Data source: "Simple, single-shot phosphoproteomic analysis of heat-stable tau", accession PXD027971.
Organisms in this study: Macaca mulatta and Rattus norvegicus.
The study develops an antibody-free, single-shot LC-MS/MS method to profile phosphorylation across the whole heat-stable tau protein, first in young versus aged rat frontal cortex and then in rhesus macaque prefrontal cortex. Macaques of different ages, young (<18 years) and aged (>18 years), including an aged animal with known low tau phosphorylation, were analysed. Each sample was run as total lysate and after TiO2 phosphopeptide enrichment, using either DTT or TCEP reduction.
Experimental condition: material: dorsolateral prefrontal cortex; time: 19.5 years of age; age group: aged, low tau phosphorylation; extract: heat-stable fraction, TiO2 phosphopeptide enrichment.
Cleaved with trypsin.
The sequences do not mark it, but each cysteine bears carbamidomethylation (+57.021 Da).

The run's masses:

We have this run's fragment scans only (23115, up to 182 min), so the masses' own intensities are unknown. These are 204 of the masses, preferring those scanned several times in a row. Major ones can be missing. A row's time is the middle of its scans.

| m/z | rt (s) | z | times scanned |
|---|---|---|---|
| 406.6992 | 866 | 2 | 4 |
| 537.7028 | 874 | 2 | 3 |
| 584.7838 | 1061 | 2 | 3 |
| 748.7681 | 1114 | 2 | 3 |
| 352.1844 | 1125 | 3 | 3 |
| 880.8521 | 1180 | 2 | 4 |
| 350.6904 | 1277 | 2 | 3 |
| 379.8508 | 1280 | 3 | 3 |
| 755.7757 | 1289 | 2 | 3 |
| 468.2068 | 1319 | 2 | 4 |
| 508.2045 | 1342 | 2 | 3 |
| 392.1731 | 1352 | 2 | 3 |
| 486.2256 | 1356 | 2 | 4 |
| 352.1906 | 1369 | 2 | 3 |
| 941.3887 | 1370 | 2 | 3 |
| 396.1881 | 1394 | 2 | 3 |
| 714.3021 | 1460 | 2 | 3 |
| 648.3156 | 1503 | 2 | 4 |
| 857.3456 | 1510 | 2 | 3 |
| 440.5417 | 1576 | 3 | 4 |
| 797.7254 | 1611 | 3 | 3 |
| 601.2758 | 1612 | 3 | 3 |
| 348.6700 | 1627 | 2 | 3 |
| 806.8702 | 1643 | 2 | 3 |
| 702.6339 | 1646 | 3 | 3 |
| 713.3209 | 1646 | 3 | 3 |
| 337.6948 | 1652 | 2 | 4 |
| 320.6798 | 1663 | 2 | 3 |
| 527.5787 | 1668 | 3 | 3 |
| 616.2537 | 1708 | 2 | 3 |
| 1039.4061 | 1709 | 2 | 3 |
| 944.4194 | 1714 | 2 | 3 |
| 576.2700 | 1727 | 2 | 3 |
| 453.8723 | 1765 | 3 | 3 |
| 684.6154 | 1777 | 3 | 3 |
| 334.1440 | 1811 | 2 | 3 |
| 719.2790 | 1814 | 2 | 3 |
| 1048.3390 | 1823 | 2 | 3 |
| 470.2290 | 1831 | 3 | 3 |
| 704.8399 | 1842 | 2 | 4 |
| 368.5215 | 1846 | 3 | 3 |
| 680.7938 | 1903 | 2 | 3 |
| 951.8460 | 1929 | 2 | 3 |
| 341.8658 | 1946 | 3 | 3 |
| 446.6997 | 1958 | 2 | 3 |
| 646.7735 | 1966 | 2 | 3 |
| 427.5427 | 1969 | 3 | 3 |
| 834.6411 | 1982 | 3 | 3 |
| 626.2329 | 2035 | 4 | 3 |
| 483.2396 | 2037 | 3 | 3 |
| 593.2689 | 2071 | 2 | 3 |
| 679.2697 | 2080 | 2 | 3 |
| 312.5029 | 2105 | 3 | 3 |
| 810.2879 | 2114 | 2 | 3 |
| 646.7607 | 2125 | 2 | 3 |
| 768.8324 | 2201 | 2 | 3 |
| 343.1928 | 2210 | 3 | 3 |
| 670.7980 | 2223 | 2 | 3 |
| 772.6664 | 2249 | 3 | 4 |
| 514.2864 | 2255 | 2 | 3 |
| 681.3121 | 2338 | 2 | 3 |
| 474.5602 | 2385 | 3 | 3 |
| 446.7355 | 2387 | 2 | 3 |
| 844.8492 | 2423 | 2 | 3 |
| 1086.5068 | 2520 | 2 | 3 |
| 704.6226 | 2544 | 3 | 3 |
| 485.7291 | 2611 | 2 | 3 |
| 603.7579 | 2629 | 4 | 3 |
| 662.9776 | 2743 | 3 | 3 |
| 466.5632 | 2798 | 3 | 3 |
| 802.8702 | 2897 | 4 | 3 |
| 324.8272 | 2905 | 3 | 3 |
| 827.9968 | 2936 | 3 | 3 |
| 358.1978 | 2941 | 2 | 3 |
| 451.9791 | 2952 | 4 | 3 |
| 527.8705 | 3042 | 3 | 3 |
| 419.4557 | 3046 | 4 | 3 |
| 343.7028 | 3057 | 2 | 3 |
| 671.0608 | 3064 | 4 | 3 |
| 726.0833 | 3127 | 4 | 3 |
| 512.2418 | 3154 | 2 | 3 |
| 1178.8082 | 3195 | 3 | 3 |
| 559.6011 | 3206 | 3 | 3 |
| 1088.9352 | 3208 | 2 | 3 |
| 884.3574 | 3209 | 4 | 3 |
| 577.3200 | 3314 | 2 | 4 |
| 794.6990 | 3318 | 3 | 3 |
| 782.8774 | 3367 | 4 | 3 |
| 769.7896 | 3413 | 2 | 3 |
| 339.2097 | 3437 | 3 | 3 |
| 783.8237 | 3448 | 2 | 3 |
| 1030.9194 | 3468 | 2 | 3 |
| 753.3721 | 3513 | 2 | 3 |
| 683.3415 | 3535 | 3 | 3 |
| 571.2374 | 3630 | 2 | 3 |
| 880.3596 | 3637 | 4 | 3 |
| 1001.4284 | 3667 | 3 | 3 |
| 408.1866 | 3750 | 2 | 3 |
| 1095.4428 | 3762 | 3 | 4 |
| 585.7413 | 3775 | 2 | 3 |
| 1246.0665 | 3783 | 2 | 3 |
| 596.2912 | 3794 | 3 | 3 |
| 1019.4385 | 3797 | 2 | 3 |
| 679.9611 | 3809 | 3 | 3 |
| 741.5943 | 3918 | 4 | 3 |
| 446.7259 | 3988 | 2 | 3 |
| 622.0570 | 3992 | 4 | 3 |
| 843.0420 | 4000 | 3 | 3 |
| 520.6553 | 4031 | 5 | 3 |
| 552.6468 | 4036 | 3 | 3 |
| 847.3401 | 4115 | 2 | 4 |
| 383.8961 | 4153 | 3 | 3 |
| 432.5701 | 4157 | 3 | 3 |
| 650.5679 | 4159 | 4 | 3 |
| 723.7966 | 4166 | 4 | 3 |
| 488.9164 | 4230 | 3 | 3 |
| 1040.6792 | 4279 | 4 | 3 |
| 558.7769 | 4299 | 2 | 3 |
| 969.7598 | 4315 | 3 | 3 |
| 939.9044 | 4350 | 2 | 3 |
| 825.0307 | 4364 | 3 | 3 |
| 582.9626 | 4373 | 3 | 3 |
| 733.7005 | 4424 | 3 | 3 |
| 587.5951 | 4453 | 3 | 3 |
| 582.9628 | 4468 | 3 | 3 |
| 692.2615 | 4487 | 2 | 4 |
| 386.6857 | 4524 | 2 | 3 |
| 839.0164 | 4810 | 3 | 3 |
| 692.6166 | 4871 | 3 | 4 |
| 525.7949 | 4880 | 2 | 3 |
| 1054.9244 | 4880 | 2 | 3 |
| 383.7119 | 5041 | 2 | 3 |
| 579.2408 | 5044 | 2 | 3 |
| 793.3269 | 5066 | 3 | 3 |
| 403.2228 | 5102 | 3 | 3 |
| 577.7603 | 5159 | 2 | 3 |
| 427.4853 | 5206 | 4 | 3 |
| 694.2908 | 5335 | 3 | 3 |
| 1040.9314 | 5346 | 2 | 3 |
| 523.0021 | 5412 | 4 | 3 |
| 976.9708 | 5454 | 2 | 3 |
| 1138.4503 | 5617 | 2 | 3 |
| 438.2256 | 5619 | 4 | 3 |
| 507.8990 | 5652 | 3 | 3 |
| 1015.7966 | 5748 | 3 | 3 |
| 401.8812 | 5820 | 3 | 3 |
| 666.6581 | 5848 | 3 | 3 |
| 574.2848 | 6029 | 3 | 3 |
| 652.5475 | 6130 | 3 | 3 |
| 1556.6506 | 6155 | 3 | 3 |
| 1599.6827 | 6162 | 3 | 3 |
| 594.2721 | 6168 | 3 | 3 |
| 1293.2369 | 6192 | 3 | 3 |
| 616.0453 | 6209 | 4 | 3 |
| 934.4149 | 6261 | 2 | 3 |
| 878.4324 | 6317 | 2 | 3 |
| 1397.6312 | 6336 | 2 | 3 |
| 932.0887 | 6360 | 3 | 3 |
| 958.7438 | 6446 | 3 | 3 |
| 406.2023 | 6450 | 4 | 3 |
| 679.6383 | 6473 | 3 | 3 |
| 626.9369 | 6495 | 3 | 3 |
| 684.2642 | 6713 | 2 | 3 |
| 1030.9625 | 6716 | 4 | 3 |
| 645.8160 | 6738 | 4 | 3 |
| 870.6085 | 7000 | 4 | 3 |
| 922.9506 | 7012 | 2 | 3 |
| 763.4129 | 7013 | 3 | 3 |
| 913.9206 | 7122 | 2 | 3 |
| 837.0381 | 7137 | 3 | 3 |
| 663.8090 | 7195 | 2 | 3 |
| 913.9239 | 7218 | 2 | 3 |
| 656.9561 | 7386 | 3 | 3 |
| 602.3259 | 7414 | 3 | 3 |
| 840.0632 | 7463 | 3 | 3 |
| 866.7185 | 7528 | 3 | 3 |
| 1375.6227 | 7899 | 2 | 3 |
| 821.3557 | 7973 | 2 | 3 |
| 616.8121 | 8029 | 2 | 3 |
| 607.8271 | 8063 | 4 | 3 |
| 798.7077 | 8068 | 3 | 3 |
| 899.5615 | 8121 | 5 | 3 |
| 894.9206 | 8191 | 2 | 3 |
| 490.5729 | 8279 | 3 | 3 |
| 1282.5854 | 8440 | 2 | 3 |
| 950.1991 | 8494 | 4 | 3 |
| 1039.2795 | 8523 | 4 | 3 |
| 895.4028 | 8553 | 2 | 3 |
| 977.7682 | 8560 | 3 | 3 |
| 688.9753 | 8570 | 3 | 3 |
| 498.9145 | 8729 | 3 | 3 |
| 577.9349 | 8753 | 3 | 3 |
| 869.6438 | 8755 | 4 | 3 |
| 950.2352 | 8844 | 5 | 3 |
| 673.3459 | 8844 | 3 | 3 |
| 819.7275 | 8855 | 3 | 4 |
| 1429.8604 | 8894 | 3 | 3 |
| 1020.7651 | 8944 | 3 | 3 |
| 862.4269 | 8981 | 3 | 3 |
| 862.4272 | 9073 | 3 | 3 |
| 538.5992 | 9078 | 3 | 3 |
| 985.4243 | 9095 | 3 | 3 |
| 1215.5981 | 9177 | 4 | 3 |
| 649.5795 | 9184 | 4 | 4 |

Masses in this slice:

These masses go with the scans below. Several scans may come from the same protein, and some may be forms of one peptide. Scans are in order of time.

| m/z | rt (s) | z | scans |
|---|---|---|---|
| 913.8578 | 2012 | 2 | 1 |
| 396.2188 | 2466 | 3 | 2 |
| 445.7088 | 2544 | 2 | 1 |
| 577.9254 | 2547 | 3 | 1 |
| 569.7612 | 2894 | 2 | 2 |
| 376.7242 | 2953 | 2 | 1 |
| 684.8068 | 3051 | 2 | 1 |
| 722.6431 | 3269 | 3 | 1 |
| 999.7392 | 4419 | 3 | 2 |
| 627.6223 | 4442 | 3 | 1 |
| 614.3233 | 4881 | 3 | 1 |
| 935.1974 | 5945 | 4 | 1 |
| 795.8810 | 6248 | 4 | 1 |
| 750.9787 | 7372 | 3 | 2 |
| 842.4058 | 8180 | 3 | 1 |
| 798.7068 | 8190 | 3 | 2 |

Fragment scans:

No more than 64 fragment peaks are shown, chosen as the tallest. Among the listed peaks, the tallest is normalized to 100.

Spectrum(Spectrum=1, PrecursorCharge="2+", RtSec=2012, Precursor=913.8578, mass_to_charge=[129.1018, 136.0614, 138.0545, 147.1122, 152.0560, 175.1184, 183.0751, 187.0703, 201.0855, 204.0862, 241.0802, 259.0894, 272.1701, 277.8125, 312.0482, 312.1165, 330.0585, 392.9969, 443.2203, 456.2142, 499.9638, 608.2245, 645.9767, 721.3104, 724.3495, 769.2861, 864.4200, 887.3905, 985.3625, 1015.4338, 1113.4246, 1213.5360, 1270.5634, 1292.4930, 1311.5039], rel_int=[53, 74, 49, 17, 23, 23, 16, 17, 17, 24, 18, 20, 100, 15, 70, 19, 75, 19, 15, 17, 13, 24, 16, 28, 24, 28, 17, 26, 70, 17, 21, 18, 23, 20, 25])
Putative IDs:
  EAEEGPTGASESQDS[+79.9663]PR - 0.98
Ion assignments: 175.1184: y1 | 183.0751: b2-H2O | 201.0855: b2 | 272.1701: y2 | 312.1165: b3-H2O | 456.2142: y4-H3PO4 | 769.2861: y6 | 887.3905: y8-H3PO4 | 985.3625: y8 | 1015.4338: y10-H3PO4 | 1113.4246: y10 | 1213.5360: y12-H3PO4 | 1270.5634: y13-H3PO4 | 1311.5039: y12

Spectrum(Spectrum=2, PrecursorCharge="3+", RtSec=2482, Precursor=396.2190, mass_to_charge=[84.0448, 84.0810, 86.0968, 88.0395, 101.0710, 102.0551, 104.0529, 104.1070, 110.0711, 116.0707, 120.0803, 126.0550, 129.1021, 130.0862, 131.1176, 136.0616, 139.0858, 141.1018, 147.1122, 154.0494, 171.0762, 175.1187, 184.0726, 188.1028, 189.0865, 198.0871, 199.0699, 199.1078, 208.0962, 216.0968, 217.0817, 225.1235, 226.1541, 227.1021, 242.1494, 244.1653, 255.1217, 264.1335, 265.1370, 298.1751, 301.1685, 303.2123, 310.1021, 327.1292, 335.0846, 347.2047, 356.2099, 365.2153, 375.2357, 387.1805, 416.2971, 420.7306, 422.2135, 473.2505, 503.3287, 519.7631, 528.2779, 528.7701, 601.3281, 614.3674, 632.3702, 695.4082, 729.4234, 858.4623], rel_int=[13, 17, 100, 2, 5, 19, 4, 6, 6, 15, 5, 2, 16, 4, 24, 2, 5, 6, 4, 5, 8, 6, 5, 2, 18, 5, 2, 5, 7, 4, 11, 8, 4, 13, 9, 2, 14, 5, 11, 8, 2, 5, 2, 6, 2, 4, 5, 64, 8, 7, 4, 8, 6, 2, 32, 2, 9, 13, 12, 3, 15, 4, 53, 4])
Putative IDs:
  LQSEPESIRK - 0.99
Ion assignments: 84.0448: immonium E-H2O | 84.0810: immonium K-NH3 | 86.0968: immonium L/I | 101.0710: immonium Q | 102.0551: immonium E | 129.1021: y1-H2O | 130.0862: y1-NH3 | 147.1122: y1 | 188.1028: internal QS-CO | 189.0865: internal SE-CO | 198.0871: internal QS-H2O | 199.0699: internal SE-H2O | 199.1078: internal EP-CO | 216.0968: internal QS | 217.0817: internal SE | 225.1235: b2-NH3 | 227.1021: internal EP | 242.1494: b2 | 303.2123: y2 | 356.2099: y6-H2O^2 | 365.2153: y6^2 | 416.2971: y3 | 420.7306: y7-H2O^2 | 473.2505: y8^2 | 503.3287: y4 | 528.2779: y9-H2O^2 | 528.7701: y9-NH3^2 | 632.3702: y5 | 729.4234: y6 | 858.4623: y7

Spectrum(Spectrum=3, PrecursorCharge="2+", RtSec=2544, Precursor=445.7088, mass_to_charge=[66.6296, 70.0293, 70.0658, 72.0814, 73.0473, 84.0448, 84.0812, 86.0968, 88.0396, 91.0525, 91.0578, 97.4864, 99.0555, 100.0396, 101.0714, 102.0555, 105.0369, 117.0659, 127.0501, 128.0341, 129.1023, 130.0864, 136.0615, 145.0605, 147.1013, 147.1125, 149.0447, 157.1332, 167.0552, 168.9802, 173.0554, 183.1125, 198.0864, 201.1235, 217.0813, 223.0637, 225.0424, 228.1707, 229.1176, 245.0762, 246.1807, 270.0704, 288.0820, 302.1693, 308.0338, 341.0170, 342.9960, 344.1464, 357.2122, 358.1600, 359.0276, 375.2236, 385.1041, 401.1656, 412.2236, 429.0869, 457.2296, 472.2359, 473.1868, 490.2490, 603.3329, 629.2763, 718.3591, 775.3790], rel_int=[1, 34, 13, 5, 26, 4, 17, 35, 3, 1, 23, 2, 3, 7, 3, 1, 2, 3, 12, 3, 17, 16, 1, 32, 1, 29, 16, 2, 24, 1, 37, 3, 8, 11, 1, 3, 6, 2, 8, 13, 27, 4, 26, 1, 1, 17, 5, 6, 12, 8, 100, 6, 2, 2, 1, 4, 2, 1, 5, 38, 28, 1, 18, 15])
Putative IDs:
  N[+0.9840]GDLDEVK - 0.99
Ion assignments: 72.0814: immonium V | 84.0448: immonium E-H2O | 84.0812: immonium K-NH3 | 86.0968: immonium L/I | 88.0396: a1 | 102.0555: immonium E | 129.1023: y1-H2O | 130.0864: y1-NH3 | 145.0605: a2 | 147.1125: y1 | 173.0554: b2 | 201.1235: internal DL-CO | 217.0813: internal DE-CO | 228.1707: y2-H2O | 229.1176: internal DL | 245.0762: internal DE | 246.1807: y2 | 270.0704: b3-H2O | 288.0820: b3 | 302.1693: y5^2 | 344.1464: internal DLD | 357.2122: y3-H2O | 358.1600: internal LDE | 375.2236: y3 | 401.1656: b4 | 457.2296: internal LDEV | 472.2359: y4-H2O | 473.1868: internal DLDE | 490.2490: y4 | 603.3329: y5 | 718.3591: y6 | 775.3790: y7

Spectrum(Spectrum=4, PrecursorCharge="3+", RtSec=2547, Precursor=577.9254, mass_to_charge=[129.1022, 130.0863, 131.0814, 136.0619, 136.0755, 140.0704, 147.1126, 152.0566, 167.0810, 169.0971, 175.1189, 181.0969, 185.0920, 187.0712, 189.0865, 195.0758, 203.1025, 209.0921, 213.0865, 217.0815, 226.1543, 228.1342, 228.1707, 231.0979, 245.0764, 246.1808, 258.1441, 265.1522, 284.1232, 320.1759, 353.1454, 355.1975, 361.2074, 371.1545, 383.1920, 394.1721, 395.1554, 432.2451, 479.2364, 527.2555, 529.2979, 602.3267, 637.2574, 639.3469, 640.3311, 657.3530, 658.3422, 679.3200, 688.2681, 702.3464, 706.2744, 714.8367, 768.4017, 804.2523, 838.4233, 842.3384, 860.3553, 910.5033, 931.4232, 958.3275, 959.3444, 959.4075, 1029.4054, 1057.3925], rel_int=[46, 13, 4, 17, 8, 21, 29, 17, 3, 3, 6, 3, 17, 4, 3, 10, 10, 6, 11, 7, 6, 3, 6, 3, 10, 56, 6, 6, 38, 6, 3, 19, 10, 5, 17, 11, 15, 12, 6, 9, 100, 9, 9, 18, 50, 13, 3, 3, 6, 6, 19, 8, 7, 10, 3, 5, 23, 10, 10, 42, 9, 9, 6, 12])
Putative IDs:
  ETGTEHS[+79.9663]PGVQPADVK - 0.70
  ETGT[+79.9663]EHSPGVQPADVK - 0.25
Same sequence; the site is what is uncertain.
Ion assignments, taking the likeliest candidate: 129.1022: y1-H2O | 130.0863: y1-NH3 | 147.1126: y1 | 169.0971: internal PA | 187.0712: internal AD | 203.1025: a2 | 213.0865: b2-H2O | 228.1342: internal VQ | 228.1707: y2-H2O | 231.0979: b2 | 246.1808: y2 | 265.1522: y5^2 | 284.1232: internal PAD | 320.1759: y6-H2O^2 | 361.2074: y3 | 371.1545: b4-H2O | 383.1920: internal PADV | 432.2451: y4 | 529.2979: y5 | 637.2574: b6-H2O | 639.3469: y6-H2O | 640.3311: y6-NH3 | 657.3530: y6 | 702.3464: y14-H3PO4^2 | 804.2523: b7-H2O | 910.5033: y9 | 958.3275: b9-H2O | 1057.3925: b10-H2O

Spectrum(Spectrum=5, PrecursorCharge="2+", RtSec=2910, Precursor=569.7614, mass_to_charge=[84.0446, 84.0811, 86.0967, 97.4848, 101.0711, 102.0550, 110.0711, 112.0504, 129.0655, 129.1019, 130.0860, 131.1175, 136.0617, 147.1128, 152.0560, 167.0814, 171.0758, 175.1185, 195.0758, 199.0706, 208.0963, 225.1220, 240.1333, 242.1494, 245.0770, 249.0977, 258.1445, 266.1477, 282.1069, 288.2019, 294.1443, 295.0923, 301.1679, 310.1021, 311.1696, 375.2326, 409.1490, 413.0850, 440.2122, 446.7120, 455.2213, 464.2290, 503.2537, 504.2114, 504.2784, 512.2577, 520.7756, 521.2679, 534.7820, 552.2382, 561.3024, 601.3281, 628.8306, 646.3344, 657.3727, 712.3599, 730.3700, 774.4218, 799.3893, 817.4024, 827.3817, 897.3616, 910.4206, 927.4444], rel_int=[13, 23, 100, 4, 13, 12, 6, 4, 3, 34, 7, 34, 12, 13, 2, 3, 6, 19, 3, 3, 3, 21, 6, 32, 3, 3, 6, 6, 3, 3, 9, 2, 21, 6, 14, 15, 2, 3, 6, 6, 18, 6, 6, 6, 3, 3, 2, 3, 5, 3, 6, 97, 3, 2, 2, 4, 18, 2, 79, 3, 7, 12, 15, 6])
Putative IDs:
  LQS[+79.9663]EPESIR - 0.99
Ion assignments: 84.0446: immonium E-H2O | 86.0967: immonium L/I | 101.0711: immonium Q | 102.0550: immonium E | 175.1185: y1 | 225.1220: b2-NH3 | 242.1494: b2 | 288.2019: y2 | 301.1679: y5^2 | 311.1696: b3-H3PO4 | 375.2326: y3 | 409.1490: b3 | 440.2122: b4-H3PO4 | 464.2290: y8-H3PO4^2 | 504.2114: y8-H2O^2 | 504.2784: y4 | 520.7756: p-H3PO4^2 | 601.3281: y5 | 712.3599: y6-H2O | 730.3700: y6 | 799.3893: y7-H3PO4 | 897.3616: y7 | 927.4444: y8-H3PO4

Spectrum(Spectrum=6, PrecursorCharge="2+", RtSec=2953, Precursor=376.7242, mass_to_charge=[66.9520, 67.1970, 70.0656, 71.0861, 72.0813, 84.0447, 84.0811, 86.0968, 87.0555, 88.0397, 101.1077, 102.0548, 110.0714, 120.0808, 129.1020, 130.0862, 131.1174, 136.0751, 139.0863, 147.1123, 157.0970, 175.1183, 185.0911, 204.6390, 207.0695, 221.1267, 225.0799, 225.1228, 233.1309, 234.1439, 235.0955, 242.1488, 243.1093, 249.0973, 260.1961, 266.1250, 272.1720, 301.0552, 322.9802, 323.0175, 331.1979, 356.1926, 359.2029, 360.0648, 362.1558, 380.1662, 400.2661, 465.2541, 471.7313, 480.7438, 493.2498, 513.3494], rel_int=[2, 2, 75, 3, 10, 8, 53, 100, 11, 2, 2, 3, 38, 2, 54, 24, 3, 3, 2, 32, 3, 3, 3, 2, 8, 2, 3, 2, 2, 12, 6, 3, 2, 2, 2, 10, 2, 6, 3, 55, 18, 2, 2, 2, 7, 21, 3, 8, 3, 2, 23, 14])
Putative IDs:
  GQGLHLK - 0.25
Ion assignments: 84.0447: immonium Q-NH3 | 84.0811: immonium K-NH3 | 86.0968: immonium L/I | 101.1077: immonium K | 110.0714: immonium H | 129.1020: y1-H2O | 130.0862: y1-NH3 | 147.1123: y1 | 243.1093: b3 | 260.1961: y2 | 356.1926: b4 | 465.2541: a5 | 493.2498: b5

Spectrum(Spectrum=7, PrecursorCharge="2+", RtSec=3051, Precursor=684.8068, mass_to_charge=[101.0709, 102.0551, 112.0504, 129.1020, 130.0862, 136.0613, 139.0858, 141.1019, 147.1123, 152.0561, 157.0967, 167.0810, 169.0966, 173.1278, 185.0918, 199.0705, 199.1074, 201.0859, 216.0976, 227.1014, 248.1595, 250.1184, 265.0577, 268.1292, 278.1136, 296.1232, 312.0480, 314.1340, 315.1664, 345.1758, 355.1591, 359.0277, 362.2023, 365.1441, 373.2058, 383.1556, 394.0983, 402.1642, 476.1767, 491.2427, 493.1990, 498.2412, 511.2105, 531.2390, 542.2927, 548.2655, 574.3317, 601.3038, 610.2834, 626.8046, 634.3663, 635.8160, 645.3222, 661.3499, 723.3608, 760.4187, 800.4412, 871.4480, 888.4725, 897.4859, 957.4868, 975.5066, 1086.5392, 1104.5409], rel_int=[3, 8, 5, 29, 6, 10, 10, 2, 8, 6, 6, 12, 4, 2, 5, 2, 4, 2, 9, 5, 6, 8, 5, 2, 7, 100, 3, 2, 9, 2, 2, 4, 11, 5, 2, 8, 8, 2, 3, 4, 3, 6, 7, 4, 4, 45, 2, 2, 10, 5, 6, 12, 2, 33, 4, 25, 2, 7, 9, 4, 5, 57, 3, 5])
Putative IDs:
  S[+79.9663]PESQVIGENTK - 0.99
Ion assignments: 101.0709: immonium Q | 102.0551: immonium E | 129.1020: y1-H2O | 130.0862: y1-NH3 | 147.1123: y1 | 167.0810: b2-H3PO4 | 199.1074: internal PE-CO | 216.0976: internal SQ | 227.1014: internal PE | 248.1595: y2 | 265.0577: b2 | 296.1232: b3-H3PO4 | 314.1340: internal PES | 315.1664: internal SQV | 345.1758: y3-NH3 | 362.2023: y3 | 383.1556: b4-H3PO4 | 394.0983: b3 | 491.2427: y4 | 511.2105: b5-H3PO4 | 531.2390: y5-NH3 | 548.2655: y5 | 601.3038: y11^2 | 610.2834: b6-H3PO4 | 635.8160: p-H3PO4^2 | 661.3499: y6 | 723.3608: b7-H3PO4 | 760.4187: y7 | 871.4480: y8-NH3 | 888.4725: y8 | 975.5066: y9 | 1086.5392: y10-H2O | 1104.5409: y10

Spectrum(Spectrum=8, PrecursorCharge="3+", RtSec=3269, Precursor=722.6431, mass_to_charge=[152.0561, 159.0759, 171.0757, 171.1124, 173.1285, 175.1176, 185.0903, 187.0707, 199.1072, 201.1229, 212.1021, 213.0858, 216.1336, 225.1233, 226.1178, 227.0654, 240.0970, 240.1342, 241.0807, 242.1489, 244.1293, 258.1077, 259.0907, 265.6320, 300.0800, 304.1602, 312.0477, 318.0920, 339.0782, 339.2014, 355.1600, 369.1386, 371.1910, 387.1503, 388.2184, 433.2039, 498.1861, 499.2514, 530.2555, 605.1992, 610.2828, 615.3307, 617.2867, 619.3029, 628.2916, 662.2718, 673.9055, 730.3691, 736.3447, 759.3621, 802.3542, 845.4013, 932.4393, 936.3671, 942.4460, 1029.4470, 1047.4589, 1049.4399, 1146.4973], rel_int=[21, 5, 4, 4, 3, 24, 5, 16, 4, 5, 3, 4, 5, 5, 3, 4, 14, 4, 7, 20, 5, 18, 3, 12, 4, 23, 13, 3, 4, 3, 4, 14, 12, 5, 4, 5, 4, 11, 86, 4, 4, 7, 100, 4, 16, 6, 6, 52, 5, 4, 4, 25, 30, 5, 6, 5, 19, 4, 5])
Putative IDs:
  [+42.0106]-WEAGSAGAAS[+79.9663]PEELASPEER - 0.55
Ion assignments: 175.1176: y1 | 240.0970: internal EAG-H2O | 258.1077: internal EAG | 265.6320: y4^2 | 304.1602: y2 | 433.2039: y3 | 530.2555: y4 | 617.2867: y5 | 662.2718: y11^2

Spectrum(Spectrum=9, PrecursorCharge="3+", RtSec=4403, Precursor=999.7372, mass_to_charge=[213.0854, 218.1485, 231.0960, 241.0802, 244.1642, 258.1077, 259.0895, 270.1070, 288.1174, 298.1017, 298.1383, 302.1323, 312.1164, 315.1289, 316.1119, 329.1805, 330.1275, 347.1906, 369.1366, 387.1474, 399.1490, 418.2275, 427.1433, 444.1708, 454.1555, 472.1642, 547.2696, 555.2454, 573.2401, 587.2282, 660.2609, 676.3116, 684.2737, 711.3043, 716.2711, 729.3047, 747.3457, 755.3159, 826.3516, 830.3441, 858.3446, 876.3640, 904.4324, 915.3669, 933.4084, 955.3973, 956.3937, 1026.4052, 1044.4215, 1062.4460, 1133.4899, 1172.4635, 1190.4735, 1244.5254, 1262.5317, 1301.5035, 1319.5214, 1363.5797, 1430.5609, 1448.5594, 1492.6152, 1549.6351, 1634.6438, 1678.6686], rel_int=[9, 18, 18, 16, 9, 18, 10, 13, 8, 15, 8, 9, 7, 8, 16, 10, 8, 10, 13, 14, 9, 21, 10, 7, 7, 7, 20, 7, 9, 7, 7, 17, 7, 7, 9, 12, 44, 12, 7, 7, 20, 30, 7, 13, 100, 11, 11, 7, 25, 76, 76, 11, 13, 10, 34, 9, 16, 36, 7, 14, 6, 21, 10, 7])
Putative IDs:
  EGSSEKEEGEQEEGETEAEGEAEEAEAK - 0.75
Ion assignments: 213.0854: internal ET-H2O | 218.1485: y2 | 231.0960: internal ET | 241.0802: internal EE-H2O | 258.1077: internal EQ | 259.0895: internal EE | 270.1070: internal GET-H2O | 288.1174: internal GET | 298.1017: internal EEG-H2O | 302.1323: internal TEA | 312.1164: internal EAE-H2O | 315.1289: internal GEQ | 316.1119: internal EEG | 329.1805: y3-H2O | 330.1275: internal EAE | 347.1906: y3 | 369.1366: internal EQE-H2O | 387.1474: internal EQE | 418.2275: y4 | 444.1708: internal EGEQ | 472.1642: b5-H2O | 547.2696: y5 | 587.2282: b11-NH3^2 | 660.2609: b12^2 | 676.3116: y6 | 716.2711: b13-NH3^2 | 729.3047: b7-H2O | 747.3457: y7 | 858.3446: b8-H2O | 915.3669: b9-H2O | 933.4084: y9 | 1062.4460: y10 | 1133.4899: y11 | 1172.4635: b11-H2O | 1190.4735: b11 | 1244.5254: y12-H2O | 1262.5317: y12 | 1301.5035: b12-H2O | 1319.5214: b12 | 1363.5797: y13 | 1430.5609: b13-H2O | 1448.5594: b13 | 1492.6152: y14 | 1549.6351: y15 | 1678.6686: y16

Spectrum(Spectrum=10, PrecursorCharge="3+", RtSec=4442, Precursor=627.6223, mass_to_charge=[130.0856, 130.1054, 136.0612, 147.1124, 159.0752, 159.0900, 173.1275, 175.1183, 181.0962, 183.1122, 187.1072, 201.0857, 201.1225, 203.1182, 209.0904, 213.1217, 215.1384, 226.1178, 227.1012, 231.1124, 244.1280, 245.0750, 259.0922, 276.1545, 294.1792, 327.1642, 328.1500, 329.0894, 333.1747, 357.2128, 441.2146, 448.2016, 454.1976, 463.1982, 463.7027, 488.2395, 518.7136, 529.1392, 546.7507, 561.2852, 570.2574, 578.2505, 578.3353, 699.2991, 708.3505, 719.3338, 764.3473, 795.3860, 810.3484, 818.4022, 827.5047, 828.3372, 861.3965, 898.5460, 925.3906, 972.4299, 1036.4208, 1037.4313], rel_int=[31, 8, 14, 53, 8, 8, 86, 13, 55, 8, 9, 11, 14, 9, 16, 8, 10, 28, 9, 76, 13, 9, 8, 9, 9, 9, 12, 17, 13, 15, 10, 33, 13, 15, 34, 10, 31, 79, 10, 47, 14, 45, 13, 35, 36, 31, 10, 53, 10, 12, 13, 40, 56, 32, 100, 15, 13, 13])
Putative IDs:
  DKIEDENNQSFLDGEK - 0.99
Ion assignments: 130.0856: y1-NH3 | 147.1124: y1 | 226.1178: b2-H2O | 227.1012: b2-NH3 | 244.1280: b2 | 276.1545: y2 | 333.1747: y3 | 357.2128: b3 | 448.2016: y4 | 561.2852: y5 | 578.2505: b10-H2O^2 | 708.3505: y6 | 795.3860: y7 | 810.3484: y14-H2O^2

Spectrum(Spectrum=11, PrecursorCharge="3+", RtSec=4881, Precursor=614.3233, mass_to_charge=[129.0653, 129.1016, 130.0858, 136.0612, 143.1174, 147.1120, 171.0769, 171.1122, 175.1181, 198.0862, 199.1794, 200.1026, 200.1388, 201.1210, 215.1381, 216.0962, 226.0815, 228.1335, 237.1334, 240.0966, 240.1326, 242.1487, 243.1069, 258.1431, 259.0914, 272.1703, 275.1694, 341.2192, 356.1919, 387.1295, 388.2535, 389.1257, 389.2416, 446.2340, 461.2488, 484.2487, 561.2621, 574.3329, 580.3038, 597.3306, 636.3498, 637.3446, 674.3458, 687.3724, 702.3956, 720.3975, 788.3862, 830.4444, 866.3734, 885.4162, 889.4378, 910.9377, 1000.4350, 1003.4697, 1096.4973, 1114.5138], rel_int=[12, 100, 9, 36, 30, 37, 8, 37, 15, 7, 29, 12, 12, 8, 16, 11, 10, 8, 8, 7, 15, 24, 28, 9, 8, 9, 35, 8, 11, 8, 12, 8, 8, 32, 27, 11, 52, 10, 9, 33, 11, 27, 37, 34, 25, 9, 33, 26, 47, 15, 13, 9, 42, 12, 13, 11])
Putative IDs:
  VAAQNLIQNTNIDNGQK - 0.99
Ion assignments: 129.1016: y1-H2O | 130.0858: y1-NH3 | 143.1174: a2 | 147.1120: y1 | 171.1122: b2 | 242.1487: b3 | 258.1431: y2-NH3 | 275.1694: y2 | 341.2192: internal NLI | 356.1919: internal QNL | 446.2340: y4 | 484.2487: b5 | 561.2621: y5 | 580.3038: b6-NH3 | 597.3306: b6 | 674.3458: y6 | 788.3862: y7 | 889.4378: y8 | 1003.4697: y9 | 1114.5138: y10-NH3

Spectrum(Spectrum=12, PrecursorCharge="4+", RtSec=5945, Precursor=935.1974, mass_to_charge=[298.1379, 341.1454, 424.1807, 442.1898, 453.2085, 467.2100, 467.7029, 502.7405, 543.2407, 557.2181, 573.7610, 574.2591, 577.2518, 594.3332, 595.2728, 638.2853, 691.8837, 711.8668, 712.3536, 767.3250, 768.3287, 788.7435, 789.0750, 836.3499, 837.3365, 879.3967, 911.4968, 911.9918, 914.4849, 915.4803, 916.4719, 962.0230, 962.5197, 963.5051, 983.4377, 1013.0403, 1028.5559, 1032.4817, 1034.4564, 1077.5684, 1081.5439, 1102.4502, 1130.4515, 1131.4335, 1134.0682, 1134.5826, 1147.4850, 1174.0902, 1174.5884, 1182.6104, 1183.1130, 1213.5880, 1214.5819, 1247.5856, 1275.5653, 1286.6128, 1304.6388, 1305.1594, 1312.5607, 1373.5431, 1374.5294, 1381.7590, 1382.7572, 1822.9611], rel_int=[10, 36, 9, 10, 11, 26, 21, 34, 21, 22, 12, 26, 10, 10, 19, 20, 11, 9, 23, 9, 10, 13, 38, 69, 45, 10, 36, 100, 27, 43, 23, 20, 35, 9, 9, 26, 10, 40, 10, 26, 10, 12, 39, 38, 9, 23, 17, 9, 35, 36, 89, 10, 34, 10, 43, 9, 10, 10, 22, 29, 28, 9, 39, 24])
Putative IDs:
  ITNHEDGS[+79.9663]PVNEPNETTPLTEPEKLPLKEEN[+0.9840]GK - 0.90
Ion assignments: 341.1454: internal NEP | 442.1898: internal PNET | 467.2100: b9-H3PO4^2 | 543.2407: internal PNETT | 557.2181: b10-NH3^2 | 573.7610: b11-H3PO4^2 | 577.2518: y5 | 595.2728: b5 | 638.2853: b12-H3PO4^2 | 691.8837: y12^2 | 712.3536: internal PLKEEN[+0.9840] | 767.3250: b7 | 789.0750: y21^3 | 836.3499: b8-H3PO4 | 911.9918: y16^2 | 915.4803: y8 | 962.5197: y17^2 | 1013.0403: y18^2 | 1028.5559: y9 | 1032.4817: b10-H3PO4 | 1077.5684: y19^2 | 1102.4502: a10 | 1130.4515: b10 | 1134.5826: y20^2 | 1174.0902: y21-H2O^2 | 1174.5884: y21-NH3^2 | 1183.1130: y21^2 | 1275.5653: b12-H3PO4 | 1304.6388: y23^2 | 1373.5431: b12 | 1382.7572: y12 | 1822.9611: y16

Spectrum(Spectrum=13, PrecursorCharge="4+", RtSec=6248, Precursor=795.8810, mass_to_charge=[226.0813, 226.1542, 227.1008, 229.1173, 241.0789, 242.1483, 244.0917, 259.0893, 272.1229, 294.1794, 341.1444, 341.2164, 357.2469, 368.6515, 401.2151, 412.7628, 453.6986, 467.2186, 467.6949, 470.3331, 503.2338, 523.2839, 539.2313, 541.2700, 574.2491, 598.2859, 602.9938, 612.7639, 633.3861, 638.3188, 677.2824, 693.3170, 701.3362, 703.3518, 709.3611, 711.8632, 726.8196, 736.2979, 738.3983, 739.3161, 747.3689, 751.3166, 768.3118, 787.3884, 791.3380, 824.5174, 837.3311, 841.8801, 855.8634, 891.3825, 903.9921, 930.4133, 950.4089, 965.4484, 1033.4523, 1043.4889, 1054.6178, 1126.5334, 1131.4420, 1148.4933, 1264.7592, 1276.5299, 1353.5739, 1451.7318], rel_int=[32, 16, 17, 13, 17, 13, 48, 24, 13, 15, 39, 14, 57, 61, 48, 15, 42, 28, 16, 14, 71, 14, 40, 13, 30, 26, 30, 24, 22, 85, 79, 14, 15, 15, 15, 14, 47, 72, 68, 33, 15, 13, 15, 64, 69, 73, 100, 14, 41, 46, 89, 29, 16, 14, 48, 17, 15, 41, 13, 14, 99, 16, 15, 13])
Putative IDs:
  IT[+79.9663]N[+0.9840]HEDGSPVNEPNETTPLTEPEKLPLK - 0.90
Ion assignments: 341.1444: internal NEP | 357.2469: y3 | 412.7628: y7^2 | 467.6949: b9-H3PO4^2 | 470.3331: y4 | 574.2491: b11-H3PO4^2 | 602.9938: y16^3 | 736.2979: b13^2 | 824.5174: y7 | 837.3311: b8-H3PO4 | 903.9921: y16^2 | 1033.4523: b10-H3PO4 | 1054.6178: y9 | 1131.4420: b10 | 1264.7592: y11 | 1276.5299: b12-H3PO4

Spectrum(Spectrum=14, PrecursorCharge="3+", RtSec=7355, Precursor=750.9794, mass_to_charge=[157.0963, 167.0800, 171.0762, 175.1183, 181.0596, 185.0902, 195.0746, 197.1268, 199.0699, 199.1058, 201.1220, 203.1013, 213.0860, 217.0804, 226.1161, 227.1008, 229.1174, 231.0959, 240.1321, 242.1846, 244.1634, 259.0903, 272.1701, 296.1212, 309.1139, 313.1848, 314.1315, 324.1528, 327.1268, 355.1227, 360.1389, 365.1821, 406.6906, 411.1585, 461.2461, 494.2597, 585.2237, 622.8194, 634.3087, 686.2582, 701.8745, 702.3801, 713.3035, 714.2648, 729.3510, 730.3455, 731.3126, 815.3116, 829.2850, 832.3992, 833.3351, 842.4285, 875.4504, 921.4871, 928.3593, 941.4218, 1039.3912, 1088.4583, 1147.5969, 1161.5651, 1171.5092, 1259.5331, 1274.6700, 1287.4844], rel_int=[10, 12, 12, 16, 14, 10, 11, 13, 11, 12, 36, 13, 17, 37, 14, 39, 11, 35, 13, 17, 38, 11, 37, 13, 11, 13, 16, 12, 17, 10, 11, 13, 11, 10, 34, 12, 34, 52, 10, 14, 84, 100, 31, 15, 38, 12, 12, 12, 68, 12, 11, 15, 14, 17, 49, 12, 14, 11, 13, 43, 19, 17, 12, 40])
Putative IDs:
  ESSSPESFITEEVDESSS[+79.9663]PK - 0.90
Ion assignments: 157.0963: y3-H3PO4^2 | 199.0699: b2-H2O | 217.0804: b2 | 244.1634: y2 | 296.1212: internal SPE-H2O | 313.1848: y3-H3PO4 | 314.1315: internal SPE | 360.1389: internal TEE | 411.1585: y3 | 585.2237: y5 | 686.2582: b7-H2O | 714.2648: y6 | 731.3126: y7-H3PO4 | 829.2850: y7 | 928.3593: y8 | 1039.3912: y9-H2O | 1088.4583: y10-H3PO4 | 1287.4844: y11

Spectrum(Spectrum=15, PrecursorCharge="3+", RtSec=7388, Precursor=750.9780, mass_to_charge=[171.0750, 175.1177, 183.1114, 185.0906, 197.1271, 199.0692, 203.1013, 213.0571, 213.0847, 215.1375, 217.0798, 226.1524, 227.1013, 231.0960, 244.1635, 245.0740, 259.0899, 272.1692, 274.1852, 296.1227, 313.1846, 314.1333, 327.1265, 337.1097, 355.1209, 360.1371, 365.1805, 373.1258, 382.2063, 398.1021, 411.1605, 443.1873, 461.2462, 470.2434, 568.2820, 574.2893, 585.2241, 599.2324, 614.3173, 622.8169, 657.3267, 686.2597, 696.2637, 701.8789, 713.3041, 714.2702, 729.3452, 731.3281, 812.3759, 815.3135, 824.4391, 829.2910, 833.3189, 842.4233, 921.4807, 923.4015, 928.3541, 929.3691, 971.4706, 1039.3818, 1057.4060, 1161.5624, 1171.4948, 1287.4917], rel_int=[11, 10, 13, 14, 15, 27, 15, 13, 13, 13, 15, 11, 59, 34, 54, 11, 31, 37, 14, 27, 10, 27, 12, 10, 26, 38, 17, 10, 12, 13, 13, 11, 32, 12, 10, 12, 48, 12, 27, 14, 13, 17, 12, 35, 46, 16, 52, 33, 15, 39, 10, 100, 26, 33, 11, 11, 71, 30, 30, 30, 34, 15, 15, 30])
Same precursor as scan 14. Shared peaks include scan 14's b2, y2, y3, y5, y6, y7, y8 and y11.
Putative IDs:
  ESSSPESFITEEVDESSS[+79.9663]PK - 0.90
Ion assignments: 199.0692: b2-H2O | 217.0798: b2 | 226.1524: y2-H2O | 244.1635: y2 | 296.1227: internal SPE-H2O | 313.1846: y3-H3PO4 | 314.1333: internal SPE | 360.1371: internal TEE | 411.1605: y3 | 585.2241: y5 | 599.2324: b6-H2O | 686.2597: b7-H2O | 714.2702: y6 | 829.2910: y7 | 833.3189: b8-H2O | 928.3541: y8 | 1039.3818: y9-H2O | 1057.4060: y9 | 1287.4917: y11

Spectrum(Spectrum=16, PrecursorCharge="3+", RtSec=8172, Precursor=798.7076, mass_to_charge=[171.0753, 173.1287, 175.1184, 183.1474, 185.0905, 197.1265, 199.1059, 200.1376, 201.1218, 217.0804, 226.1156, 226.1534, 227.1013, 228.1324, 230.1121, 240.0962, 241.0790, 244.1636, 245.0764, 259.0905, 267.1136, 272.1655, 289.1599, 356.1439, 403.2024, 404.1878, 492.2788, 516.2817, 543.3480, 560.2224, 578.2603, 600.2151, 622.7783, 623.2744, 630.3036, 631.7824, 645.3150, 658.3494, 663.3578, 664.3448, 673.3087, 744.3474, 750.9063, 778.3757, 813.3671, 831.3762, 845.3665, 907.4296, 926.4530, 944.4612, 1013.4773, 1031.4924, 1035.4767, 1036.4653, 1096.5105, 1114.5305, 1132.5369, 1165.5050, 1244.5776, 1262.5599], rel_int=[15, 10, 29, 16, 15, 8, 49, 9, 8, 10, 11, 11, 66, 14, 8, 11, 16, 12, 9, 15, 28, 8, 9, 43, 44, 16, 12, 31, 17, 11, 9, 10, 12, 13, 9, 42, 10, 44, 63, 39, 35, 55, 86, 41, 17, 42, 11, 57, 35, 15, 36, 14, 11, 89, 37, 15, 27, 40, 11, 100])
Putative IDs:
  MYGAHLASISTPEEQ[+0.9840]DFINNR - 0.98
Ion assignments: 173.1287: internal SI-CO | 175.1184: y1 | 199.1059: internal TP | 200.1376: internal IN-CO | 201.1218: internal SI | 217.0804: internal Q[+0.9840]D-CO | 227.1013: internal PE | 228.1324: internal IN | 241.0790: internal EE-H2O | 245.0764: internal Q[+0.9840]D | 259.0905: internal EE | 267.1136: a2 | 289.1599: y2 | 356.1439: internal PEE | 403.2024: y3 | 516.2817: y4 | 560.2224: b5 | 600.2151: internal PEEQ[+0.9840]D | 622.7783: y10-H2O^2 | 623.2744: y10-NH3^2 | 631.7824: y10^2 | 645.3150: a6 | 663.3578: y5 | 673.3087: b6 | 744.3474: b7 | 778.3757: y6 | 813.3671: b8-H2O | 831.3762: b8 | 907.4296: y7 | 926.4530: b9-H2O | 944.4612: b9 | 1013.4773: b10-H2O | 1031.4924: b10 | 1036.4653: y8 | 1114.5305: b11-H2O | 1132.5369: b11 | 1165.5050: y9 | 1262.5599: y10

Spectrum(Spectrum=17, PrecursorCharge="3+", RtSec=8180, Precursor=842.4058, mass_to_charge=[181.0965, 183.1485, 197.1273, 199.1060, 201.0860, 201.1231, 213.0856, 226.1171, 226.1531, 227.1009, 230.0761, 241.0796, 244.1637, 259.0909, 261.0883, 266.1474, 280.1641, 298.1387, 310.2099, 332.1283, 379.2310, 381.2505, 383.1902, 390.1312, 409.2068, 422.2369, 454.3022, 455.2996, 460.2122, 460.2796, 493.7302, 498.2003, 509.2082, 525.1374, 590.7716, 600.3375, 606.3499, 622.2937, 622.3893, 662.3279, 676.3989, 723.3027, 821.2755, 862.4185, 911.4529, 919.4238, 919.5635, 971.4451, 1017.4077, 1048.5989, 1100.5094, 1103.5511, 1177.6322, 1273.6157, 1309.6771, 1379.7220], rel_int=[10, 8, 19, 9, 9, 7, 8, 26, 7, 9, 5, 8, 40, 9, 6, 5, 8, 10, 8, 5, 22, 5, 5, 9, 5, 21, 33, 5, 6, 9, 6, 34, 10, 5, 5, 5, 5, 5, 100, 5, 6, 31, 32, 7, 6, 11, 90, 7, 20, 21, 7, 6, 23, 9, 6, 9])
Putative IDs:
  MS[+79.9663]PEAPQPVIAM[+15.9949]EEPTVPAPLPK - 0.99
Ion assignments: 181.0965: internal PT-H2O | 197.1273: internal PV | 199.1060: internal PT | 201.0860: internal EA | 201.1231: internal TV | 226.1171: internal PQ | 226.1531: y2-H2O | 227.1009: internal PE | 241.0796: internal EE-H2O | 244.1637: y2 | 259.0909: internal EE | 266.1474: internal PAP | 298.1387: internal PEA | 310.2099: internal PVI | 379.2310: internal PAPL | 381.2505: internal PVIA | 422.2369: internal PQPV | 454.3022: y4 | 460.2796: y9^2 | 498.2003: b5-H3PO4 | 525.1374: b4 | 622.3893: y6 | 723.3027: b7-H3PO4 | 821.2755: b7 | 919.4238: b9-H3PO4 | 919.5635: y9 | 1017.4077: b9 | 1048.5989: y10 | 1103.5511: b11-H3PO4 | 1177.6322: y11

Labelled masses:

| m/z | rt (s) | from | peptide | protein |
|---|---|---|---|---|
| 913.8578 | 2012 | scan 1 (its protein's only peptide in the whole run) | EAEEGPTGASESQDS[+79.9663]PR | SH3PXD2A (rests on one peptide) |
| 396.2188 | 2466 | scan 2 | LQSEPESIRK | CLTA |
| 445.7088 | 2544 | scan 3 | N[+0.9840]GDLDEVK | MTPN |
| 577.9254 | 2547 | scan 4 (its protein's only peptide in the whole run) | ETGTEHS[+79.9663]PGVQPADVK (site uncertain) | Mth938 domain-containing protein (A0A8J8YAY0) (rests on one peptide) |
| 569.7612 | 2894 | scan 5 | LQS[+79.9663]EPESIR | CLTA |
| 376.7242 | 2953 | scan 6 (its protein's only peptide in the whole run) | GQGLHLK (only a guess) | RCG51106, isoform CRA_c (A6IY47), if the peptide is right (rests on one peptide) |
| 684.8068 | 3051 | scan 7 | S[+79.9663]PESQVIGENTK | Zinc finger Ran-binding domain-containing protein 2 (A0A1D5Q8F9) |
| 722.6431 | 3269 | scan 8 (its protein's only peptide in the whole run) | [+42.0106]-WEAGSAGAAS[+79.9663]PEELASPEER (uncertain) | KBTBD11, if the peptide is right (rests on one peptide) |
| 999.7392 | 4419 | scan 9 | EGSSEKEEGEQEEGETEAEGEAEEAEAK (uncertain) | - |
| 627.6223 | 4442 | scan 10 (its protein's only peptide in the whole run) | DKIEDENNQSFLDGEK | TOR1AIP2 (rests on one peptide) |
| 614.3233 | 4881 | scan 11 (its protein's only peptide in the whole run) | VAAQNLIQNTNIDNGQK | MED29 (rests on one peptide) |
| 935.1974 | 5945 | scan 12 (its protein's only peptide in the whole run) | ITNHEDGS[+79.9663]PVNEPNETTPLTEPEKLPLKEEN[+0.9840]GK | NCAM2 (rests on one peptide) |
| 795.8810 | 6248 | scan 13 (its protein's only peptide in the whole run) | IT[+79.9663]N[+0.9840]HEDGSPVNEPNETTPLTEPEKLPLK | NCAM2 (rests on one peptide) |
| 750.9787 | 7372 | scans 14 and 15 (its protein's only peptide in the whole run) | ESSSPESFITEEVDESSS[+79.9663]PK | E3 ubiquitin-protein ligase (G7NPJ3) (rests on one peptide) |
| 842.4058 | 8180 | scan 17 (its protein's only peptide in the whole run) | MS[+79.9663]PEAPQPVIAM[+15.9949]EEPTVPAPLPK | HCLS1 (rests on one peptide) |
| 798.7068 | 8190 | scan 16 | MYGAHLASISTPEEQ[+0.9840]DFINNR | BCAN |

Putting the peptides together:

- Scans 2 and 5: 2 peptides of Clathrin light chain (CLTA, A0A1D5RAM5). These scans cover residues 103-112 of its 248 residues.
- Scans 12 and 13: 2 peptides of Neural cell adhesion molecule 2 (NCAM2, A0A5F7ZYZ2). These scans cover residues 797-829 of its 855 residues.